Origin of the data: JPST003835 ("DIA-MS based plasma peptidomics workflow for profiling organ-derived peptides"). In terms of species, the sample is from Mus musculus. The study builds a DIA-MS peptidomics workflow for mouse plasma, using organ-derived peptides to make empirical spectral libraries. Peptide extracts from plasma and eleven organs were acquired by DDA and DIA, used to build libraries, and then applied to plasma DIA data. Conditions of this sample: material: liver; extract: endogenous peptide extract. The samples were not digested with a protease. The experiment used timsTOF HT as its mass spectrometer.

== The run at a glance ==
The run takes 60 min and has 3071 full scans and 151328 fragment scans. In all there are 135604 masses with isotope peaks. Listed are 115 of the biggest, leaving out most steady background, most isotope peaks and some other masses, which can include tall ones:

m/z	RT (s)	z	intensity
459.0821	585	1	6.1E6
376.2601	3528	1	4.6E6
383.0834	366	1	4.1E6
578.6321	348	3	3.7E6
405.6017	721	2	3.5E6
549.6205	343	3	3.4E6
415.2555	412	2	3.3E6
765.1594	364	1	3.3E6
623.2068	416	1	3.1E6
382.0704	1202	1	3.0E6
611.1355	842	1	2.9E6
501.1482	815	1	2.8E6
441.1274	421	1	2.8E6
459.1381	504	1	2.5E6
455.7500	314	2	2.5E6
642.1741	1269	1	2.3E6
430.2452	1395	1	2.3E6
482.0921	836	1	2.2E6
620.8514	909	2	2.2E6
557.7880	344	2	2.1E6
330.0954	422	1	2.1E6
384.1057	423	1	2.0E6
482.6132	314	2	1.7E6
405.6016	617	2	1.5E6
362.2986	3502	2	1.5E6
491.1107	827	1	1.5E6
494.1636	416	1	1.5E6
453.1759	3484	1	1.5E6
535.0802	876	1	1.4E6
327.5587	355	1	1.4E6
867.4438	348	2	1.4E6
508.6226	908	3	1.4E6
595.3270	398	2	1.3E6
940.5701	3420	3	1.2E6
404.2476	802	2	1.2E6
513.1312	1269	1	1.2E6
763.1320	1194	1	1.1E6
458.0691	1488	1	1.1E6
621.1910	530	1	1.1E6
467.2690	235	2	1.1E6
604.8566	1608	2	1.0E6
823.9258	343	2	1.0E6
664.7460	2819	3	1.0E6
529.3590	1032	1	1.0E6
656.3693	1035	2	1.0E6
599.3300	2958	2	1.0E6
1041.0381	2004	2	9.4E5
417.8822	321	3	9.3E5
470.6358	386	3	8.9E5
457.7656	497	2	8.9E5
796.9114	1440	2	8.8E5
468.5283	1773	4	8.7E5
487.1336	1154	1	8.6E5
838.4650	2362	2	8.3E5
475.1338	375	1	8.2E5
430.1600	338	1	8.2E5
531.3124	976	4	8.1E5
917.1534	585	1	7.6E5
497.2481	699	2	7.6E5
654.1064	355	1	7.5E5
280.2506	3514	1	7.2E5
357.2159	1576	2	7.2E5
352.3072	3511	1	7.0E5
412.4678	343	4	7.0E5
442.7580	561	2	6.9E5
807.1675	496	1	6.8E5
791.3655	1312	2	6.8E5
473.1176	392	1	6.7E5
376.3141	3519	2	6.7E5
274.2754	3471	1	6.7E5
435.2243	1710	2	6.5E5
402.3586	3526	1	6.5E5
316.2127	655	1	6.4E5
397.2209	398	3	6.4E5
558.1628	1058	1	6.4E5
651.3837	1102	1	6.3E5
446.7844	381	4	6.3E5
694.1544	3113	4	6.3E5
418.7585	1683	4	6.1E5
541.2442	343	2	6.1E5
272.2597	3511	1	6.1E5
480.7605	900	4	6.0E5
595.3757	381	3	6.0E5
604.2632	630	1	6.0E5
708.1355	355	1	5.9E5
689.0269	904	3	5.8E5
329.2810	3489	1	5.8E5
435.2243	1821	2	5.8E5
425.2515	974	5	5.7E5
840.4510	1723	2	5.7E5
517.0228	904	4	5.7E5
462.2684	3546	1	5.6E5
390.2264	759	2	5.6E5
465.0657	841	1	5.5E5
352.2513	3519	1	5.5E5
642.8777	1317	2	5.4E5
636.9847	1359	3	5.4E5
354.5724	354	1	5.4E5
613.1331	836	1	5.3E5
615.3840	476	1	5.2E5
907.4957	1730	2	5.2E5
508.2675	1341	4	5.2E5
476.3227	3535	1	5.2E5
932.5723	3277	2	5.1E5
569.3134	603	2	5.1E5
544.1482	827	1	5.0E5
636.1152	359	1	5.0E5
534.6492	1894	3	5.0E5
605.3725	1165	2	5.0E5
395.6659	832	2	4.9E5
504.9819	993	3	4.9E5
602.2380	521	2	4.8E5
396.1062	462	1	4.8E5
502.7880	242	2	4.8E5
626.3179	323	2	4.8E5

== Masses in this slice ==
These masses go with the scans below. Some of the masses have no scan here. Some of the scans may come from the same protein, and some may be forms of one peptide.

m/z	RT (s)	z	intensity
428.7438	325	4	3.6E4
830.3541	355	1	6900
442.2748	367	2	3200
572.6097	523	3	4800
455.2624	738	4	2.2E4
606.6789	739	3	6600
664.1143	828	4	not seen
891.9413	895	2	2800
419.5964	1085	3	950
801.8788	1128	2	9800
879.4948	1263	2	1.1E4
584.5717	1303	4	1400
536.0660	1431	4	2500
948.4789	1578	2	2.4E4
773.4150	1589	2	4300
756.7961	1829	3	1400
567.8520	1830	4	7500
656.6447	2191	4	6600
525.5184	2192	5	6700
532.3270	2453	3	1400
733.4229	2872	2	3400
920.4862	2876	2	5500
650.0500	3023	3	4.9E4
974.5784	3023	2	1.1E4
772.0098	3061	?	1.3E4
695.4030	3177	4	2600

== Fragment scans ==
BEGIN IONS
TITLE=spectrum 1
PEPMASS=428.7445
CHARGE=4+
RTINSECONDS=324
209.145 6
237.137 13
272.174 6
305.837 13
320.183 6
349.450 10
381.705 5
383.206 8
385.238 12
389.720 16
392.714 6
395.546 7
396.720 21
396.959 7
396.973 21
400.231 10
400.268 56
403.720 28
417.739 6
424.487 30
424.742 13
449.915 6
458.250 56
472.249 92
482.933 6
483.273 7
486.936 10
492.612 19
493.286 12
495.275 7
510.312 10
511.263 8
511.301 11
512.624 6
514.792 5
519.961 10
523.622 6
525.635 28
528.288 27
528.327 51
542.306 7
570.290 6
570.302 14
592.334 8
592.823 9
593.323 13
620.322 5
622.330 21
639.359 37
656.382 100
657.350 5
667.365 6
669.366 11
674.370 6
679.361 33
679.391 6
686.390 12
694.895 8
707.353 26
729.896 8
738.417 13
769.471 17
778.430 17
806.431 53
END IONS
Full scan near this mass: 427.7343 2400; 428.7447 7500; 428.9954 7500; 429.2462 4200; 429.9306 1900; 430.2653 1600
Fragment ions: b2 at 237.137, y5-NH3++ at 320.183, y6++ at 385.238, b10+++ at 395.546, y3 at 400.268, b7++ at 403.720, precursor-NH3++++ at 424.487, precursor-NH3++++ M+1 at 424.742, b8++ at 472.249, y12+++ at 492.612, y4-NH3 at 511.301, y13+++ at 525.635, y4 at 528.327, b10++ at 592.823, b10++ M+1 at 593.323, y5-NH3 at 639.359, y5 at 656.382, y11-NH3++ at 686.390, y11++ at 694.895, y12-NH3++ at 729.896, y12++ at 738.417, y6 at 769.471, a7 at 778.430, b7 at 806.431
Proposed sequence: HVSPRTQHIQQPRK
Confidence: 0.99
Source protein: Death-associated protein 1 (Dap, Q91XC8)

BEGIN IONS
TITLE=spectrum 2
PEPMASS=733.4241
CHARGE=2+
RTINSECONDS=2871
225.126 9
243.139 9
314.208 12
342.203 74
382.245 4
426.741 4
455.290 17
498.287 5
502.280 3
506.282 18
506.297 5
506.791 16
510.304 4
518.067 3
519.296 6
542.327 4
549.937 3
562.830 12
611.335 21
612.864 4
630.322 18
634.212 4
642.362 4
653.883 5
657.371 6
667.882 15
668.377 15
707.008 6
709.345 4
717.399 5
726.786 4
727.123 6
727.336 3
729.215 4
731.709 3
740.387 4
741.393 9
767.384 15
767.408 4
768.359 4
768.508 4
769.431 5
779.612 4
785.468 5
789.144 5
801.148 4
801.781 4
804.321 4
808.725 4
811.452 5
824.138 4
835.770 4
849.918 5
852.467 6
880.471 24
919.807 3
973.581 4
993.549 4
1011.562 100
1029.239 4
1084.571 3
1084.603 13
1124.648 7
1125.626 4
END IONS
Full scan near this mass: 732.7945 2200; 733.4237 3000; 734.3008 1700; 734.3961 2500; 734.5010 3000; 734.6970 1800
Fragment ions: b2-H2O at 225.126, a3 at 314.208, b3 at 342.203, y3 at 382.245, b4 at 455.290, y8++ at 506.282, y4 at 510.304, y9++ at 562.830, b10++ at 611.335, internal PEKFQ at 630.322, y5 at 657.371, b11++ at 667.882, internal PEKFQH at 767.384, y6 at 785.468, y8-H2O at 993.549, y8 at 1011.562, b9 at 1084.603, y9 at 1124.648
Proposed sequence: (ac)-SLVIPEKFQHIL
Confidence: 0.99
Source protein: Small ribosomal subunit protein uS13 (Rps18, P62270)

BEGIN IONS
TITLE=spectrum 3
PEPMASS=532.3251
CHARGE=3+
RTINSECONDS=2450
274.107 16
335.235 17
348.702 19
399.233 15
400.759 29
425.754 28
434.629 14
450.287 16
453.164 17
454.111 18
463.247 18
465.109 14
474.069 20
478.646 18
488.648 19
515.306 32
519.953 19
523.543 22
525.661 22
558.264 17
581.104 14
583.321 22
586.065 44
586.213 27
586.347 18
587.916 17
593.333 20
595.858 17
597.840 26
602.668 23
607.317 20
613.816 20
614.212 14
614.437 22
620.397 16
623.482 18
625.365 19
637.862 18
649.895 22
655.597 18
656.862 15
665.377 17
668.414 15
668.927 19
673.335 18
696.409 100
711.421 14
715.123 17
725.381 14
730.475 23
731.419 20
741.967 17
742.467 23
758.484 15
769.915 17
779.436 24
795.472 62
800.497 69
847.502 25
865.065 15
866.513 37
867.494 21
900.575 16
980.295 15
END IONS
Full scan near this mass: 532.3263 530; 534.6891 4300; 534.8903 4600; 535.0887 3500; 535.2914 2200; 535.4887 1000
Fragment ions: b6++ at 348.702, internal ELR at 399.233, y7++ at 400.759, y8++ at 450.287, b5 at 583.321, y11++ at 620.397, y12-NH3++ at 668.414, b6 at 696.409, b7 at 795.472, y7 at 800.497, b8 at 866.513
Proposed sequence: (ac)-AELRALVAVKRVID
Confidence: 0.90
Source protein: Electron transfer flavoprotein subunit beta (Etfb, Q9DCW4)

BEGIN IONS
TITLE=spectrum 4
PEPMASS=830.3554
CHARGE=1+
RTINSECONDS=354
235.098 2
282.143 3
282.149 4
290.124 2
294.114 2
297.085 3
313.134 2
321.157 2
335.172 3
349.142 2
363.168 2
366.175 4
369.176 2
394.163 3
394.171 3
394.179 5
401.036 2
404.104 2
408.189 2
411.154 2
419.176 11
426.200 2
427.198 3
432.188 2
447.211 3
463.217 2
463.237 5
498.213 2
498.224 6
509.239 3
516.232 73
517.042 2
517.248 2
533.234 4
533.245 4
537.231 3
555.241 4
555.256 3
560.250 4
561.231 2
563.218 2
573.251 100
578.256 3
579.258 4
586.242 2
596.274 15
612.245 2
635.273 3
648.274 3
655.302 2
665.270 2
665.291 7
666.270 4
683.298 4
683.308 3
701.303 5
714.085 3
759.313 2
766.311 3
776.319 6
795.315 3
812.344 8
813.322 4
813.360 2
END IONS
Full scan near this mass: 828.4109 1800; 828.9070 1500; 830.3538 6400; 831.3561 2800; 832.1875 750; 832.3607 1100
Fragment ions: internal PPS at 282.143, internal PPSS at 369.176, b4-H2O at 394.171, y4 at 419.176, y5-H2O at 498.224, b5 at 509.239, y5 at 516.232, y6-H2O at 555.241, y6 at 573.251, b6-H2O at 578.256, b6 at 596.274, a7 at 655.302, b7-H2O at 665.291, b7-NH3 at 666.270, b7 at 683.298, y7 at 701.303, precursor-H2O at 812.344, precursor-NH3 at 813.322
Proposed sequence: EQGPPSSE
Confidence: 0.99
Source protein: Ornithine aminotransferase, mitochondrial (Oat, P29758)

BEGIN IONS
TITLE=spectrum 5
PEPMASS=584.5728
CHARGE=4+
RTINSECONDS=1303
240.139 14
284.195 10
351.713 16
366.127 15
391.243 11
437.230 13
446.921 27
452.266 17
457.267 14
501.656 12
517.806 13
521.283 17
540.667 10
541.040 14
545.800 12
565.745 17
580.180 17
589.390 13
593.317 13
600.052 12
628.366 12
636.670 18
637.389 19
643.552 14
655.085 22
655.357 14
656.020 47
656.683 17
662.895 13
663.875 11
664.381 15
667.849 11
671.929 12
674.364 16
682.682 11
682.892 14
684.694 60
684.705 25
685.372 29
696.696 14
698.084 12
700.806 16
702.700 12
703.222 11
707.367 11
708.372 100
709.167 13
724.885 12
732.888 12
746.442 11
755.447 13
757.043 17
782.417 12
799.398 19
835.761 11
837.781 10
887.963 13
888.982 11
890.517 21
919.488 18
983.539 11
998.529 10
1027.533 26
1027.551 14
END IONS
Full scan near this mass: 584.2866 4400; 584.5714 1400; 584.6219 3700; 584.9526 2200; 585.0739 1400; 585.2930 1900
Fragment ions: b3 at 284.195, y16+++ at 636.670, y18+++ at 684.694, y19+++ at 708.372
Proposed sequence: LVASGAVQLREDGKIHWAKEQ
Confidence: 0.45
Source protein: Trifunctional purine biosynthetic protein adenosine-3 (Gart, Q64737), if the peptide is right

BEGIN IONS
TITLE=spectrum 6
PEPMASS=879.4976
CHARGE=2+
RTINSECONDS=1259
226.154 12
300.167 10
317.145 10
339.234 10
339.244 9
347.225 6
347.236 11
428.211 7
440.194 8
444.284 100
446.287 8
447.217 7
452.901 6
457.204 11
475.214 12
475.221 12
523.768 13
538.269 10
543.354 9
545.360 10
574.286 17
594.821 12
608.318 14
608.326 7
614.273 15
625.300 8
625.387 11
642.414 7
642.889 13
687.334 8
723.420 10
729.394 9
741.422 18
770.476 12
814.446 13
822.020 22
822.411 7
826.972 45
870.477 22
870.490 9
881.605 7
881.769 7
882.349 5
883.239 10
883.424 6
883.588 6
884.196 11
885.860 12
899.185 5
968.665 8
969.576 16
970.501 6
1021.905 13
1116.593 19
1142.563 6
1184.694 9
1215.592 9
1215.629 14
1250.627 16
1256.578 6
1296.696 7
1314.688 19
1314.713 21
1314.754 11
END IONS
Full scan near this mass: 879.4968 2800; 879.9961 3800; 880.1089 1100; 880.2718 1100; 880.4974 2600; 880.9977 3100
Fragment ions: internal PK at 226.154, b3 at 317.145, y3 at 347.225, y4 at 444.284, a5 at 447.217, b5-H2O at 457.204, b5 at 475.214, y5 at 543.354, b6 at 574.286, b14++ at 608.318, y6-NH3 at 625.387, y6 at 642.414, y8 at 770.476, b18++ at 826.972, precursor-H2O++ at 870.490, y11 at 969.576, b11-H2O at 970.501, y13 at 1184.694, b14 at 1215.629, b15-H2O at 1296.696, b15 at 1314.713
Proposed sequence: STQSAVSKAGAGAVVPKLS
Confidence: 0.99
Source protein: NADH dehydrogenase [ubiquinone] iron-sulfur protein 7, mitochondrial (Ndufs7, Q9DC70)

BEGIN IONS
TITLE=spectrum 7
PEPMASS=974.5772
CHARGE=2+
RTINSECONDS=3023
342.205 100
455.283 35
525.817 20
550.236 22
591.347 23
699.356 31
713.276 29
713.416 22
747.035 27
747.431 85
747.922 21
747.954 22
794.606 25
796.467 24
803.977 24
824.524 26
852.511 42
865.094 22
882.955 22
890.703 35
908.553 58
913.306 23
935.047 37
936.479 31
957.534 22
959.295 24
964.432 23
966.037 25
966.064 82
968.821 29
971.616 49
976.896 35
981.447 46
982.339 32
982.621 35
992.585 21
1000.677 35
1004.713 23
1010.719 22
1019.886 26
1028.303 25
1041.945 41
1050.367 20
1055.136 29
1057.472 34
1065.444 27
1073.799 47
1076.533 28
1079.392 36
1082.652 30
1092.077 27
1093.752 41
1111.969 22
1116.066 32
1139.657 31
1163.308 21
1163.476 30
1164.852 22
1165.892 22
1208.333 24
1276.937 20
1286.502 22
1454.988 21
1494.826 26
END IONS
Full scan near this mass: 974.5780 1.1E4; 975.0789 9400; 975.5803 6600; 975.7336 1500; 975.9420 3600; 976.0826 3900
Compared with scan 2, the neutral mass is about 482.31 Da heavier. The peaks in common include that scan's b3 and b4. Shifted by that mass, divided by the ion's charge: that scan's y5 to 1139.657 (y9 here), y8++ to 747.431 (y12++ here), y9++ to 803.977 (y13++ here).
Fragment ions: b3 at 342.205, b4 at 455.283, y12++ at 747.431, y13++ at 803.977, b15++ at 908.553, precursor-NH3++ at 966.064, y8 at 992.585, y9 at 1139.657
Proposed sequence: (ac)-SLVIPEKFQHILRVLN
Confidence: 0.90
Source protein: Small ribosomal subunit protein uS13 (Rps18, P62270)

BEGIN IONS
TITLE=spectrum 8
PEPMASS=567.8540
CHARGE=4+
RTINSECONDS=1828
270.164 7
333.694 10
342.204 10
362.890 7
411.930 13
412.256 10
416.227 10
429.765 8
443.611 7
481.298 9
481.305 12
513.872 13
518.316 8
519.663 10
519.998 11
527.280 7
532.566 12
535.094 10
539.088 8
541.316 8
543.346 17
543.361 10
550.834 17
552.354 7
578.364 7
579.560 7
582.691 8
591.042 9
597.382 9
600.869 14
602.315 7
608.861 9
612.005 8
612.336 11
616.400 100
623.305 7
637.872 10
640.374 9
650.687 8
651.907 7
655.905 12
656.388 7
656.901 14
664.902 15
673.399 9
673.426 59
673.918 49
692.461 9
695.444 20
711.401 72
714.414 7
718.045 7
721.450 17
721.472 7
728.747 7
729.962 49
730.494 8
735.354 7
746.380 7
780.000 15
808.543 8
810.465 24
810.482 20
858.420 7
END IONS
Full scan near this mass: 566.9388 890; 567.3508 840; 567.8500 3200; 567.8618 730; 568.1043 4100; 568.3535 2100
Fragment ions: internal PKVS at 412.256, y13+++ at 519.998, b5 at 527.280, y10++ at 616.400, b6 at 640.374, y11-NH3++ at 664.902, y11++ at 673.426, b7 at 711.401, y12-NH3++ at 721.450, y12++ at 729.962, y6 at 730.494, b8 at 810.465
Proposed sequence: DPKVSLAVLNPYIKRTVKVK
Confidence: 0.90
Source protein: ATP synthase peripheral stalk subunit OSCP, mitochondrial (Atp5po, Q9DB20)

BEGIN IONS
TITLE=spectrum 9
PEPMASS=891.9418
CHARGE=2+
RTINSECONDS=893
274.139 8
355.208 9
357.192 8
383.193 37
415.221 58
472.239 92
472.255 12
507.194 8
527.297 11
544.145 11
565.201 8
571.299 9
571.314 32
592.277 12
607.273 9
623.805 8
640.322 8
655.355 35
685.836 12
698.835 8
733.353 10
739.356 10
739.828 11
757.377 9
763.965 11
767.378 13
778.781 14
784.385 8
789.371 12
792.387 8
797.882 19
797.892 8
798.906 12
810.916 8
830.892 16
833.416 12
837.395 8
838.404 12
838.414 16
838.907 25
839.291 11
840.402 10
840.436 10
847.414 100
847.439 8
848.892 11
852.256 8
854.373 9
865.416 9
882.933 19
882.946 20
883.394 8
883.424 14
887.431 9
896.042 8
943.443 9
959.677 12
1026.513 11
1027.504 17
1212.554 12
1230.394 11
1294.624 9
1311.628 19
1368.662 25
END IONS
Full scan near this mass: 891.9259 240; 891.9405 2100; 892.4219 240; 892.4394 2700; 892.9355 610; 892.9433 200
Fragment ions: b3 at 357.192, internal EVGP at 383.193, y4 at 415.221, y5 at 472.239, b5 at 527.297, y6 at 571.314, b6 at 655.355, b15++ at 733.353, y8-H2O at 739.356, y8 at 757.377, b16-NH3++ at 789.371, b16++ at 797.882, b17-H2O++ at 838.404, b17-NH3++ at 838.907, b8 at 840.436, b17++ at 847.414, precursor-H2O++ at 882.933, precursor-NH3++ at 883.424, y10 at 943.443, b10 at 1026.513, b12 at 1212.554, b13-NH3 at 1294.624, b13 at 1311.628, b14 at 1368.662
Proposed sequence: EARVAQGQGEGEVGPEVA
Confidence: 0.99
Source protein: NADH dehydrogenase [ubiquinone] 1 beta subcomplex subunit 7 (Ndufb7, Q9CR61)

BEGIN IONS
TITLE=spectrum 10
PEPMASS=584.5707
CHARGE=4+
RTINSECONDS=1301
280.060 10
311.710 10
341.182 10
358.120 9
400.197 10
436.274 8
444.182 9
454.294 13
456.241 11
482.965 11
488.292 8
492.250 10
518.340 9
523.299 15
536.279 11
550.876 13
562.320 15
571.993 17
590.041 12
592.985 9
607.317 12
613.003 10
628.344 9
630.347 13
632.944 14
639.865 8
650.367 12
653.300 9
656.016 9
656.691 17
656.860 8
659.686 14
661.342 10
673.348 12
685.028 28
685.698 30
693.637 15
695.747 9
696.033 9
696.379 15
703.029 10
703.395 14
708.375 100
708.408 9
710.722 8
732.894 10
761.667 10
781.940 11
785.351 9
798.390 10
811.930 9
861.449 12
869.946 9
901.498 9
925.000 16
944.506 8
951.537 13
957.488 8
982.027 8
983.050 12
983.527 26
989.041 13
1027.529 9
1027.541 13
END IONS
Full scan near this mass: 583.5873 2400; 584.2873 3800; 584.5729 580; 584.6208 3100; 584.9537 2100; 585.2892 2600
Fragment ions: y7++ at 456.241, y15+++ at 613.003, y5 at 661.342, y19+++ at 708.375, b8-H2O at 708.408, y6 at 798.390
Proposed sequence: LVASGAVQLREDGKIHWAKEQ
Confidence: 0.90
Source protein: Trifunctional purine biosynthetic protein adenosine-3 (Gart, Q64737)

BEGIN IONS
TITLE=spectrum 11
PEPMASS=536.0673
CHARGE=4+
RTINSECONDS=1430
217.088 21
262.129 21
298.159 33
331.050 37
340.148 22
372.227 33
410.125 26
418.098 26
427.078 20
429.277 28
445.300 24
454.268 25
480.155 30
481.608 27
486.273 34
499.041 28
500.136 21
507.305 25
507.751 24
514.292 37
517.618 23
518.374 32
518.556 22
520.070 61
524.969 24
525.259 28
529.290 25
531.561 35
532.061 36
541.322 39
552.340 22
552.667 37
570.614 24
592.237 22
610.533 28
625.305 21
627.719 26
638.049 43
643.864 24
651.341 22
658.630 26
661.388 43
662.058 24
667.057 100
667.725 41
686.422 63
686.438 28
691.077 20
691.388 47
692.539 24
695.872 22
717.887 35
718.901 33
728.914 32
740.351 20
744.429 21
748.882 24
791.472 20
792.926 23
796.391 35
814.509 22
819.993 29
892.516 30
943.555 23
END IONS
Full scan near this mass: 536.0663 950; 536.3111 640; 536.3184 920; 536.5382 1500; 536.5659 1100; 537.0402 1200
Fragment ions: b7++ at 372.227, b9++ at 486.273, precursor-H2O++++ at 531.561, y14+++ at 552.340, y16+++ at 638.049, y17+++ at 667.057, y6 at 686.422, y12-NH3++ at 691.388, b14++ at 792.926, y7 at 814.509, y15++ at 892.516, y8 at 943.555
Proposed sequence: AASKEKKLDQVEKELLRVG
Confidence: 0.99
Source protein: ATP synthase peripheral stalk subunit OSCP, mitochondrial (Atp5po, Q9DB20)

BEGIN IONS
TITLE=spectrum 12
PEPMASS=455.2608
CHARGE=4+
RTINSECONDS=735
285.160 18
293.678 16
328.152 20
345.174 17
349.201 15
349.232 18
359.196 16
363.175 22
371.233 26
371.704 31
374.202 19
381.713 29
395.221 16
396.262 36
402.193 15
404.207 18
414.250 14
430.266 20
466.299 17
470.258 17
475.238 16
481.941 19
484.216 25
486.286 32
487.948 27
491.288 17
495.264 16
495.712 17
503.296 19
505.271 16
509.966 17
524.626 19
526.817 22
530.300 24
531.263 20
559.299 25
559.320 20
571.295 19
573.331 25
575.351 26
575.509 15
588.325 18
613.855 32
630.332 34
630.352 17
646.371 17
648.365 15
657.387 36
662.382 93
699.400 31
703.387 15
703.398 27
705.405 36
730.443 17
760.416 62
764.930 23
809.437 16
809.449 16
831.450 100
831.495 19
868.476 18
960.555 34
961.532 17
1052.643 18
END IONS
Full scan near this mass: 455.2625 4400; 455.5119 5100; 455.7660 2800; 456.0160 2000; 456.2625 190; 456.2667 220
Fragment ions: internal AGHP at 363.175, b8-H2O++ at 371.704, internal PAVK at 396.262, internal GGMR at 402.193, b5 at 495.264, y16+++ at 530.300, y12++ at 613.855, y5 at 646.371, y13++ at 662.382, y6 at 703.387, b8 at 760.416, y8 at 831.450
Proposed sequence: TKAGHPPAVKAGGMRIVQ
Confidence: 0.90
Source protein: Death-associated protein 1 (Dap, Q91XC8)

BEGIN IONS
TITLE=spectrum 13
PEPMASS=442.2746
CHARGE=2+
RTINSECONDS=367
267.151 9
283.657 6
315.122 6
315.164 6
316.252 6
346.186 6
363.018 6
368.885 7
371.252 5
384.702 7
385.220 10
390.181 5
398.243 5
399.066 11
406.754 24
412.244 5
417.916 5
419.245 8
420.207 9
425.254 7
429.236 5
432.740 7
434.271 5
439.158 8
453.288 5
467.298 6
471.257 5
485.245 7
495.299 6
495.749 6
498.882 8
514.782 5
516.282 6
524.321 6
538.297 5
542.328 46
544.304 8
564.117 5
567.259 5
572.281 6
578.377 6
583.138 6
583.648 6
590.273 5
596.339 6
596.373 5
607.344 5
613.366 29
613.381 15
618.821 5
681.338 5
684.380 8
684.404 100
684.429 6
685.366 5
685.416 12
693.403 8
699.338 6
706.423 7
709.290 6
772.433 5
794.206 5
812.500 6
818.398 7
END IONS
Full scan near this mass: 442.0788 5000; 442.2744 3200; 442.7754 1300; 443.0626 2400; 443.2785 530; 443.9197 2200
Fragment ions: y9-NH3++ at 398.243, y9++ at 406.754, y6 at 542.328, y7-NH3 at 596.339, y7 at 613.366, y8 at 684.404, y9 at 812.500
Proposed sequence: AKAAGKGPLA
Confidence: 0.90
Source protein: Translation machinery-associated protein 7 (Tma7, Q8K003)

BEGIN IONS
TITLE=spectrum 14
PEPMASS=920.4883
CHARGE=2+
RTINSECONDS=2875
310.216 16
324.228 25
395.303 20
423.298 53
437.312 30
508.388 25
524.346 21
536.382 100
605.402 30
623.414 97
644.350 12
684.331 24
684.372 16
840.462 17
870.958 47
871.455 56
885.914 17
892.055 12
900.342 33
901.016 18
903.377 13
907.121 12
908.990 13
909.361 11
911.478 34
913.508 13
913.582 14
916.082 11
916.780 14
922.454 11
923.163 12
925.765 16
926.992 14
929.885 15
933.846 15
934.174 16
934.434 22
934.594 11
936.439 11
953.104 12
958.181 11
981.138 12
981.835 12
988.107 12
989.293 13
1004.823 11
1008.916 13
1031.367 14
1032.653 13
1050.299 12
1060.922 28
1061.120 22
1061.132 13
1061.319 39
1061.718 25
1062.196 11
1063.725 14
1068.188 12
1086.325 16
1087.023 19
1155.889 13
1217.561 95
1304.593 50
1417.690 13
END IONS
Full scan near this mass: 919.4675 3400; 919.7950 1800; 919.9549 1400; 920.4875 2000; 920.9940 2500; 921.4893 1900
Fragment ions: b3 at 310.216, internal PLL at 324.228, a4 at 395.303, b4 at 423.298, internal PLLL at 437.312, a5 at 508.388, internal PLLLS at 524.346, b5 at 536.382, b6-H2O at 605.402, b6 at 623.414, y6 at 684.331, y15++ at 870.958, y15++ M+1 at 871.455, precursor-H2O++ at 911.478, y8 at 934.434, y10 at 1217.561, y11 at 1304.593, y12 at 1417.690
Proposed sequence: VPLLLSPWSYTTYRGS
Confidence: 0.90
Source protein: 5-hydroxyisourate hydrolase (Urah, Q9CRB3)

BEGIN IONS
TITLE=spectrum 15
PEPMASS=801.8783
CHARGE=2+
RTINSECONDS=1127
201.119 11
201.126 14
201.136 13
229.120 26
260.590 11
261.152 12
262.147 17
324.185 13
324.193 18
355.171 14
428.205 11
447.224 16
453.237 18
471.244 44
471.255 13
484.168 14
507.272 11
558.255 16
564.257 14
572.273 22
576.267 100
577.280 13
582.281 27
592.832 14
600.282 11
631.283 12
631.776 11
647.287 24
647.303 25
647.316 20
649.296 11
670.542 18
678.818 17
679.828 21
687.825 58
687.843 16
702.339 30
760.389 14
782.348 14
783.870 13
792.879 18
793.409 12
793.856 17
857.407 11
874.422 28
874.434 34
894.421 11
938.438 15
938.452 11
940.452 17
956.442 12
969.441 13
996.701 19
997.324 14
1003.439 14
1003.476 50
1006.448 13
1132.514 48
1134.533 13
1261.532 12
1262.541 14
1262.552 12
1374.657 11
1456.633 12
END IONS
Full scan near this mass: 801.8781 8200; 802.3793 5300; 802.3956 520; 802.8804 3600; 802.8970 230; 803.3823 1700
Fragment ions: a2 at 201.126, b2 at 229.120, b3-H2O at 324.193, y4 at 447.224, b4-H2O at 453.237, b4 at 471.244, y5-H2O at 558.255, y5 at 576.267, b5-H2O at 582.281, b5 at 600.282, y11++ at 631.283, y6 at 647.303, y12-H2O++ at 678.818, y12++ at 687.825, y7 at 760.389, precursor-H2O++ at 792.879, y8-NH3 at 857.407, y8 at 874.422, b8-H2O at 938.452, b8 at 956.442, y9 at 1003.476, y10 at 1132.514, y11 at 1261.532, y11 M+1 at 1262.541, y12 at 1374.657, b13 at 1456.633
Proposed sequence: EVLEEENLAENADK
Confidence: 0.99
Source protein: Ornithine aminotransferase, mitochondrial (Oat, P29758)

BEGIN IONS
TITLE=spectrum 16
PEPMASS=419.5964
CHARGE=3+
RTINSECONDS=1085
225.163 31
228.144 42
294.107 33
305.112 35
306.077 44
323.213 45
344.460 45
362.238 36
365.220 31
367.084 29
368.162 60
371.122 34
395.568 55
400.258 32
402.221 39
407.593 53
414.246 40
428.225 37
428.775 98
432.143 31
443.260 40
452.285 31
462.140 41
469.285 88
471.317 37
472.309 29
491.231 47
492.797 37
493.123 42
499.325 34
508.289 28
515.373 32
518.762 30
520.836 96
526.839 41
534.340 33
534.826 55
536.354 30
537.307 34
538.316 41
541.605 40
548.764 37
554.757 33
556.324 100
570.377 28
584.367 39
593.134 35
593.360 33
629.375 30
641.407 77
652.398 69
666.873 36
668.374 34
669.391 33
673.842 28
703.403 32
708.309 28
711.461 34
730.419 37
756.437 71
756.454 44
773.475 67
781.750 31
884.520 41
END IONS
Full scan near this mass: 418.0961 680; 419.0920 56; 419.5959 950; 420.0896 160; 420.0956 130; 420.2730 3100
Fragment ions: b3-H2O at 323.213, b4 at 469.285, b10++ at 534.826, b5-H2O at 538.316, b5 at 556.324, b11++ at 584.367, y11++ at 593.360, a6 at 641.407, b6 at 669.391, b7 at 756.437, b8 at 884.520
Proposed sequence: AIRQSISKALVA
Confidence: 0.99
Source protein: Small ribosomal subunit protein uS9 (Rps16, P14131)

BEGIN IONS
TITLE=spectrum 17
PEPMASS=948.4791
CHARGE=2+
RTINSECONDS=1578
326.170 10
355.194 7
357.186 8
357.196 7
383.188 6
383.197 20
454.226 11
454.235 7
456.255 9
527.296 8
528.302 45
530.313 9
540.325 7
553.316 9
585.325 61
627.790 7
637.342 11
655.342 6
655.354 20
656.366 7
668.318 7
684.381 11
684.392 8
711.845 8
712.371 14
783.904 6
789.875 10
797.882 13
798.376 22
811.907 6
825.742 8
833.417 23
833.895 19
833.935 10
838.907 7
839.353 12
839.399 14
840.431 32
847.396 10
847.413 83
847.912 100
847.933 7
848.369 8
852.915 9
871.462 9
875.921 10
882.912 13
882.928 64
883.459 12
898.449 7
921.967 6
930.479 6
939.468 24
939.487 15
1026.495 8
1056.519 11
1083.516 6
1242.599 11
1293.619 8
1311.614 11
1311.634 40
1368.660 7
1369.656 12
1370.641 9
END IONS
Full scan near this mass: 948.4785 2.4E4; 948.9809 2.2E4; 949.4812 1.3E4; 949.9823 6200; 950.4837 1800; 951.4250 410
Relative to scan 9, the neutral mass is about 113.07 Da heavier. The peaks in common include scan 9's b5, b6, b8, b10, b13, b14, b16++ and b17++. Moved by the same mass: that scan's y4 to 528.302 (y5 here), y5 to 585.325 (y6 here), y6 to 684.392 (y7 here), y10 to 1056.519 (y11 here).
Fragment ions: internal PEV at 326.170, b3 at 357.186, b4 at 456.255, b5 at 527.296, y5 at 528.302, y6 at 585.325, b6-H2O at 637.342, b6 at 655.354, a7 at 684.381, y7 at 684.392, b7 at 712.371, b16++ at 797.882, b17-NH3++ at 838.907, b8 at 840.431, b17++ at 847.413, b17++ M+1 at 847.912, b18++ at 882.928, precursor-H2O++ at 939.468, b10 at 1026.495, y11 at 1056.519, b11 at 1083.516, b13-H2O at 1293.619, b13 at 1311.634, b14 at 1368.660, y14 at 1369.656
Proposed sequence: EARVAQGQGEGEVGPEVAL
Confidence: 0.99
Source protein: NADH dehydrogenase [ubiquinone] 1 beta subcomplex subunit 7 (Ndufb7, Q9CR61)

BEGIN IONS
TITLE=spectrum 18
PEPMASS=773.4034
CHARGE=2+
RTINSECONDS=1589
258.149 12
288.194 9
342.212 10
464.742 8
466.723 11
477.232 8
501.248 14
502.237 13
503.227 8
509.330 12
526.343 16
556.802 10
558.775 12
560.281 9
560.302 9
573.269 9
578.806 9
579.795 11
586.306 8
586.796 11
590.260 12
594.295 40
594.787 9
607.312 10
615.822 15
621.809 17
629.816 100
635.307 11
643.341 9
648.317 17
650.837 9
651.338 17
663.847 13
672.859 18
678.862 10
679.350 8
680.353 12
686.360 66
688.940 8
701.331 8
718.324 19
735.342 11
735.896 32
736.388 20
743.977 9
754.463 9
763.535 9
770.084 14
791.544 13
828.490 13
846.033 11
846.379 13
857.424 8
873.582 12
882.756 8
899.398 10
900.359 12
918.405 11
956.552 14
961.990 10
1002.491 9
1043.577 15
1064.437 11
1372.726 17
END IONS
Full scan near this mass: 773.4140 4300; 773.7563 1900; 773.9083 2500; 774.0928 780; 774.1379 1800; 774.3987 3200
Fragment ions: b3 at 258.149, y3 at 288.194, internal AKAA at 342.212, b6 at 503.227, b13++ at 558.775, y13-H2O++ at 578.806, b7 at 590.260, b14++ at 594.295, y14-H2O++ at 607.312, b15++ at 629.816, b16++ at 686.360, b9 at 718.324, b17++ at 735.896, y9 at 828.490, b10 at 846.379, b11-H2O at 899.398, y11 at 956.552, y12 at 1043.577
Proposed sequence: SGLGGMSGAQAKAAAIVG
Confidence: 0.99
Source protein: Urocanate hydratase (Uroc1, Q8VC12)

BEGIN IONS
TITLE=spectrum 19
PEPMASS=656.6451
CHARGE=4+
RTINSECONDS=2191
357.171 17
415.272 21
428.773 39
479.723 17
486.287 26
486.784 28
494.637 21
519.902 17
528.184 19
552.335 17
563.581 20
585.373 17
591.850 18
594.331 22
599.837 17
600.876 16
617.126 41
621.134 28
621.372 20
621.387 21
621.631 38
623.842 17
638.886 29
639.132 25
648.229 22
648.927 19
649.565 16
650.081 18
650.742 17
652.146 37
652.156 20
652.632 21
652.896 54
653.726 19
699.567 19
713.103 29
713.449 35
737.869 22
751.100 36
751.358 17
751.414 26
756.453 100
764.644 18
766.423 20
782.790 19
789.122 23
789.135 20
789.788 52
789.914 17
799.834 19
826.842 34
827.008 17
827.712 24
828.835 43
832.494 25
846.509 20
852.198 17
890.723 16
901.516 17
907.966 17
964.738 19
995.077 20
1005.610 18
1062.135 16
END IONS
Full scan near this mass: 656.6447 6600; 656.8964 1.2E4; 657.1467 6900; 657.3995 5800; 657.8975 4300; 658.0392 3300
Fragment ions: b8++ at 428.773, b9++ at 486.287, b11++ at 599.837, y22++++ at 638.886, y22++++ M+1 at 639.132, y11++ at 648.927, precursor-H2O++++ at 652.146, y18+++ at 713.103, y12++ at 713.449, b20+++ at 751.100, y14++ at 827.008, b19++ at 1062.135
Proposed sequence: AASKEKKLDQVEKELLRVGQLLK
Confidence: 0.90
Source protein: ATP synthase peripheral stalk subunit OSCP, mitochondrial (Atp5po, Q9DB20)

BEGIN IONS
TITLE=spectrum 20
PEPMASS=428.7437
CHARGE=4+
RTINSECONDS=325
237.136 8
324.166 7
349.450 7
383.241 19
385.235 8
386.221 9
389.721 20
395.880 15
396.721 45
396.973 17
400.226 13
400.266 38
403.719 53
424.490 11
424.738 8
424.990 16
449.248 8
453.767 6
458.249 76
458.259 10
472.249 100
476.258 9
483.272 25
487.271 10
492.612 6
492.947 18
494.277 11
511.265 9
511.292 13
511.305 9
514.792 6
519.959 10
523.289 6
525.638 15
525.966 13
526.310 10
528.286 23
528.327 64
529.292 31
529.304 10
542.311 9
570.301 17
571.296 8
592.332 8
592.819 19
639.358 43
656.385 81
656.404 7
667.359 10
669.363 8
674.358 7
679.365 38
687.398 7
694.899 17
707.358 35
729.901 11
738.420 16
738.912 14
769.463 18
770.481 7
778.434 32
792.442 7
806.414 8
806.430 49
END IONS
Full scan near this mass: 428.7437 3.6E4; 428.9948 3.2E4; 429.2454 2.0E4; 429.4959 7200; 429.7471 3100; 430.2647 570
The same precursor as scan 1 and at about the same time. The peaks in common include scan 1's y4, y5, y6, y6++, y11++, y12++, y12+++ and y13+++.
Fragment ions: b2 at 237.136, b3 at 324.166, y3-NH3 at 383.241, y6++ at 385.235, y3 at 400.266, b7++ at 403.719, precursor-NH3++++ at 424.490, precursor-NH3++++ M+1 at 424.738, precursor-NH3++++ M+2 at 424.990, y7++ at 453.767, b8++ at 472.249, internal PRTQ at 483.272, y12+++ at 492.612, y4-NH3 at 511.292, y13+++ at 525.638, y4 at 528.327, b10++ at 592.819, y5-NH3 at 639.358, y5 at 656.385, y11++ at 694.899, y12-NH3++ at 729.901, y12++ at 738.420, y6 at 769.463, a7 at 778.434, b7 at 806.430
Proposed sequence: HVSPRTQHIQQPRK
Confidence: 0.99
Source protein: Death-associated protein 1 (Dap, Q91XC8)

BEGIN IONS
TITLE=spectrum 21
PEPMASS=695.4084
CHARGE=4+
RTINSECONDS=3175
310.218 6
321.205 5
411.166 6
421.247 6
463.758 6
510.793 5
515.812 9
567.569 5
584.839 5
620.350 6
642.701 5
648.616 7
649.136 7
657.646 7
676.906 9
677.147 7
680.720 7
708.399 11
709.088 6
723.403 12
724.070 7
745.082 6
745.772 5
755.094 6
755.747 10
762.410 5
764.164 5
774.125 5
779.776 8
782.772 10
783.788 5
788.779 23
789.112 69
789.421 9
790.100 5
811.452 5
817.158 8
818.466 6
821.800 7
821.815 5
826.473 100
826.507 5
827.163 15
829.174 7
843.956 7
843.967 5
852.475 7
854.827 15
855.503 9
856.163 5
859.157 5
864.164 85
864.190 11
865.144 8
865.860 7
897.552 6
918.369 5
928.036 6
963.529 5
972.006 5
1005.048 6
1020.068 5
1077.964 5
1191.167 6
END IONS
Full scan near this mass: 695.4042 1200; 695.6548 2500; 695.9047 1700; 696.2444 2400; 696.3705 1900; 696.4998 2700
Fragment ions: b16+++ at 642.701, b18+++ at 723.403, b19+++ at 755.747, b20+++ at 788.779, b21+++ at 826.473, b22+++ at 864.164, b16++ at 963.529, b17++ at 1020.068
Proposed sequence: GRPLEMIEPRTLQYKLLEPVLLLG
Confidence: 0.75
Source protein: Small ribosomal subunit protein uS9 (Rps16, P14131), if the peptide is right

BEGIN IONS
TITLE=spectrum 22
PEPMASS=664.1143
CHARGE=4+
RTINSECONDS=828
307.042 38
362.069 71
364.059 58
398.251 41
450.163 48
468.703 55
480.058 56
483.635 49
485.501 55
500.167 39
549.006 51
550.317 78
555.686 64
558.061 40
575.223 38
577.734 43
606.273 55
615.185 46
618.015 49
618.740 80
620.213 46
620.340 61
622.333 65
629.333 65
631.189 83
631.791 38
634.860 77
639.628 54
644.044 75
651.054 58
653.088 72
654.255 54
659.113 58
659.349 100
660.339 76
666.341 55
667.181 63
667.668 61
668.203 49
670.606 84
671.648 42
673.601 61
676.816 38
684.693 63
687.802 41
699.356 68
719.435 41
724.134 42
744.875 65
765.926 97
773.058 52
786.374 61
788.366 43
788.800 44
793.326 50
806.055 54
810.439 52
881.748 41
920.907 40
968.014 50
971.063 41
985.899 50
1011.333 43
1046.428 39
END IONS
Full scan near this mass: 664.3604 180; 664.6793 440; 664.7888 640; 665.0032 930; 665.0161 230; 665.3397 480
Fragment ions: none
Proposed sequence: no confident match

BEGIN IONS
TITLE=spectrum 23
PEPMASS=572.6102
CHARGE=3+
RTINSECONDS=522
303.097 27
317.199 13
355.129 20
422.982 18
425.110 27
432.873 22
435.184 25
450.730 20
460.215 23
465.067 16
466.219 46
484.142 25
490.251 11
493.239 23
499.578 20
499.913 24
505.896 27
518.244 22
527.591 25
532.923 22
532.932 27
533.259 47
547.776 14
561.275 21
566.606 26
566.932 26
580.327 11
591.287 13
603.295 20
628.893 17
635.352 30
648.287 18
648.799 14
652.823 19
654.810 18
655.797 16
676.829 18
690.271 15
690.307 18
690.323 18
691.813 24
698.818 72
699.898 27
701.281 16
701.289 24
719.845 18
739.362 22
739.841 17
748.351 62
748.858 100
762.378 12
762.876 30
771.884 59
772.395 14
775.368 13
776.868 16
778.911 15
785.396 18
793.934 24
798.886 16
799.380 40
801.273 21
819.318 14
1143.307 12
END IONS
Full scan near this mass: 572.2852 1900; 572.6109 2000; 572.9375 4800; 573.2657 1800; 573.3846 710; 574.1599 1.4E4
Fragment ions: b2 at 303.097, precursor-H2O+++ at 566.606, precursor-NH3+++ at 566.932, b10++ at 648.287, b11-NH3++ at 690.307, b11++ at 698.818, b12-H2O++ at 739.362, b12-NH3++ at 739.841, b12++ at 748.351, b12++ M+1 at 748.858, y13-H2O++ at 762.876, y13++ at 771.884, b13++ at 798.886
Proposed sequence: (ac)-MEEQQRARSHTVTT
Confidence: 0.85
Source protein: CKLF-like MARVEL transmembrane domain-containing protein 8 (Cmtm8, Q9CZR4)

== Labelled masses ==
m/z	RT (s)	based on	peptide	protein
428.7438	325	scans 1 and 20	HVSPRTQHIQQPRK	Dap
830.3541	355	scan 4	EQGPPSSE	Oat
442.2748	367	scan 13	AKAAGKGPLA	Tma7
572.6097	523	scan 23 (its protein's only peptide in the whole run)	(ac)-MEEQQRARSHTVTT	Cmtm8 (rests on one peptide)
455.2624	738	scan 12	TKAGHPPAVKAGGMRIVQ	Dap
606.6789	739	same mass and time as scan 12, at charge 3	TKAGHPPAVKAGGMRIVQ	Dap
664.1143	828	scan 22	unknown	-
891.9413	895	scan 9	EARVAQGQGEGEVGPEVA	Ndufb7
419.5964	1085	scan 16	AIRQSISKALVA	Rps16
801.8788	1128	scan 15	EVLEEENLAENADK	Oat
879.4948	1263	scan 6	STQSAVSKAGAGAVVPKLS	Ndufs7
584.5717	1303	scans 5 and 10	LVASGAVQLREDGKIHWAKEQ	Gart
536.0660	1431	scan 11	AASKEKKLDQVEKELLRVG	Atp5po
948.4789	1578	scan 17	EARVAQGQGEGEVGPEVAL	Ndufb7
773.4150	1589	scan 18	SGLGGMSGAQAKAAAIVG	Uroc1
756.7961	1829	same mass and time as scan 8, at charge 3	DPKVSLAVLNPYIKRTVKVK	Atp5po
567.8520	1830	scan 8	DPKVSLAVLNPYIKRTVKVK	Atp5po
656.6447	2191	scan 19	AASKEKKLDQVEKELLRVGQLLK	Atp5po
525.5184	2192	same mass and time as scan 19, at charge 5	AASKEKKLDQVEKELLRVGQLLK	Atp5po
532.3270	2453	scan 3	(ac)-AELRALVAVKRVID	Etfb
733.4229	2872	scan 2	(ac)-SLVIPEKFQHIL	Rps18
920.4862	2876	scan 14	VPLLLSPWSYTTYRGS	Urah
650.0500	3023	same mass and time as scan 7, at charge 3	(ac)-SLVIPEKFQHILRVLN	Rps18
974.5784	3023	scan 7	(ac)-SLVIPEKFQHILRVLN	Rps18
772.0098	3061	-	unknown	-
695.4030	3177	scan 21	GRPLEMIEPRTLQYKLLEPVLLLG (uncertain)	Rps16, if the peptide is right

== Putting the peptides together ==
- Scans 1, 12 and 20: 2 peptides of Death-associated protein 1 (Dap, Q91XC8). These scans cover residues 11-28 and 89-102 of its 102 residues.
- Scans 2 and 7: 2 peptides of Small ribosomal subunit protein uS13 (Rps18, P62270). These scans cover residues 2-17 of its 152 residues.
- Scans 4 and 15: 2 peptides of Ornithine aminotransferase, mitochondrial (Oat, P29758). These scans cover residues 34-41 and 338-351 of its 439 residues.
- Scans 8, 11 and 19: 3 peptides of ATP synthase peripheral stalk subunit OSCP, mitochondrial (Atp5po, Q9DB20). These scans cover residues 48-90 of its 213 residues.
- Scans 9 and 17: 2 peptides of NADH dehydrogenase [ubiquinone] 1 beta subcomplex subunit 7 (Ndufb7, Q9CR61). These scans cover residues 119-137 of its 137 residues.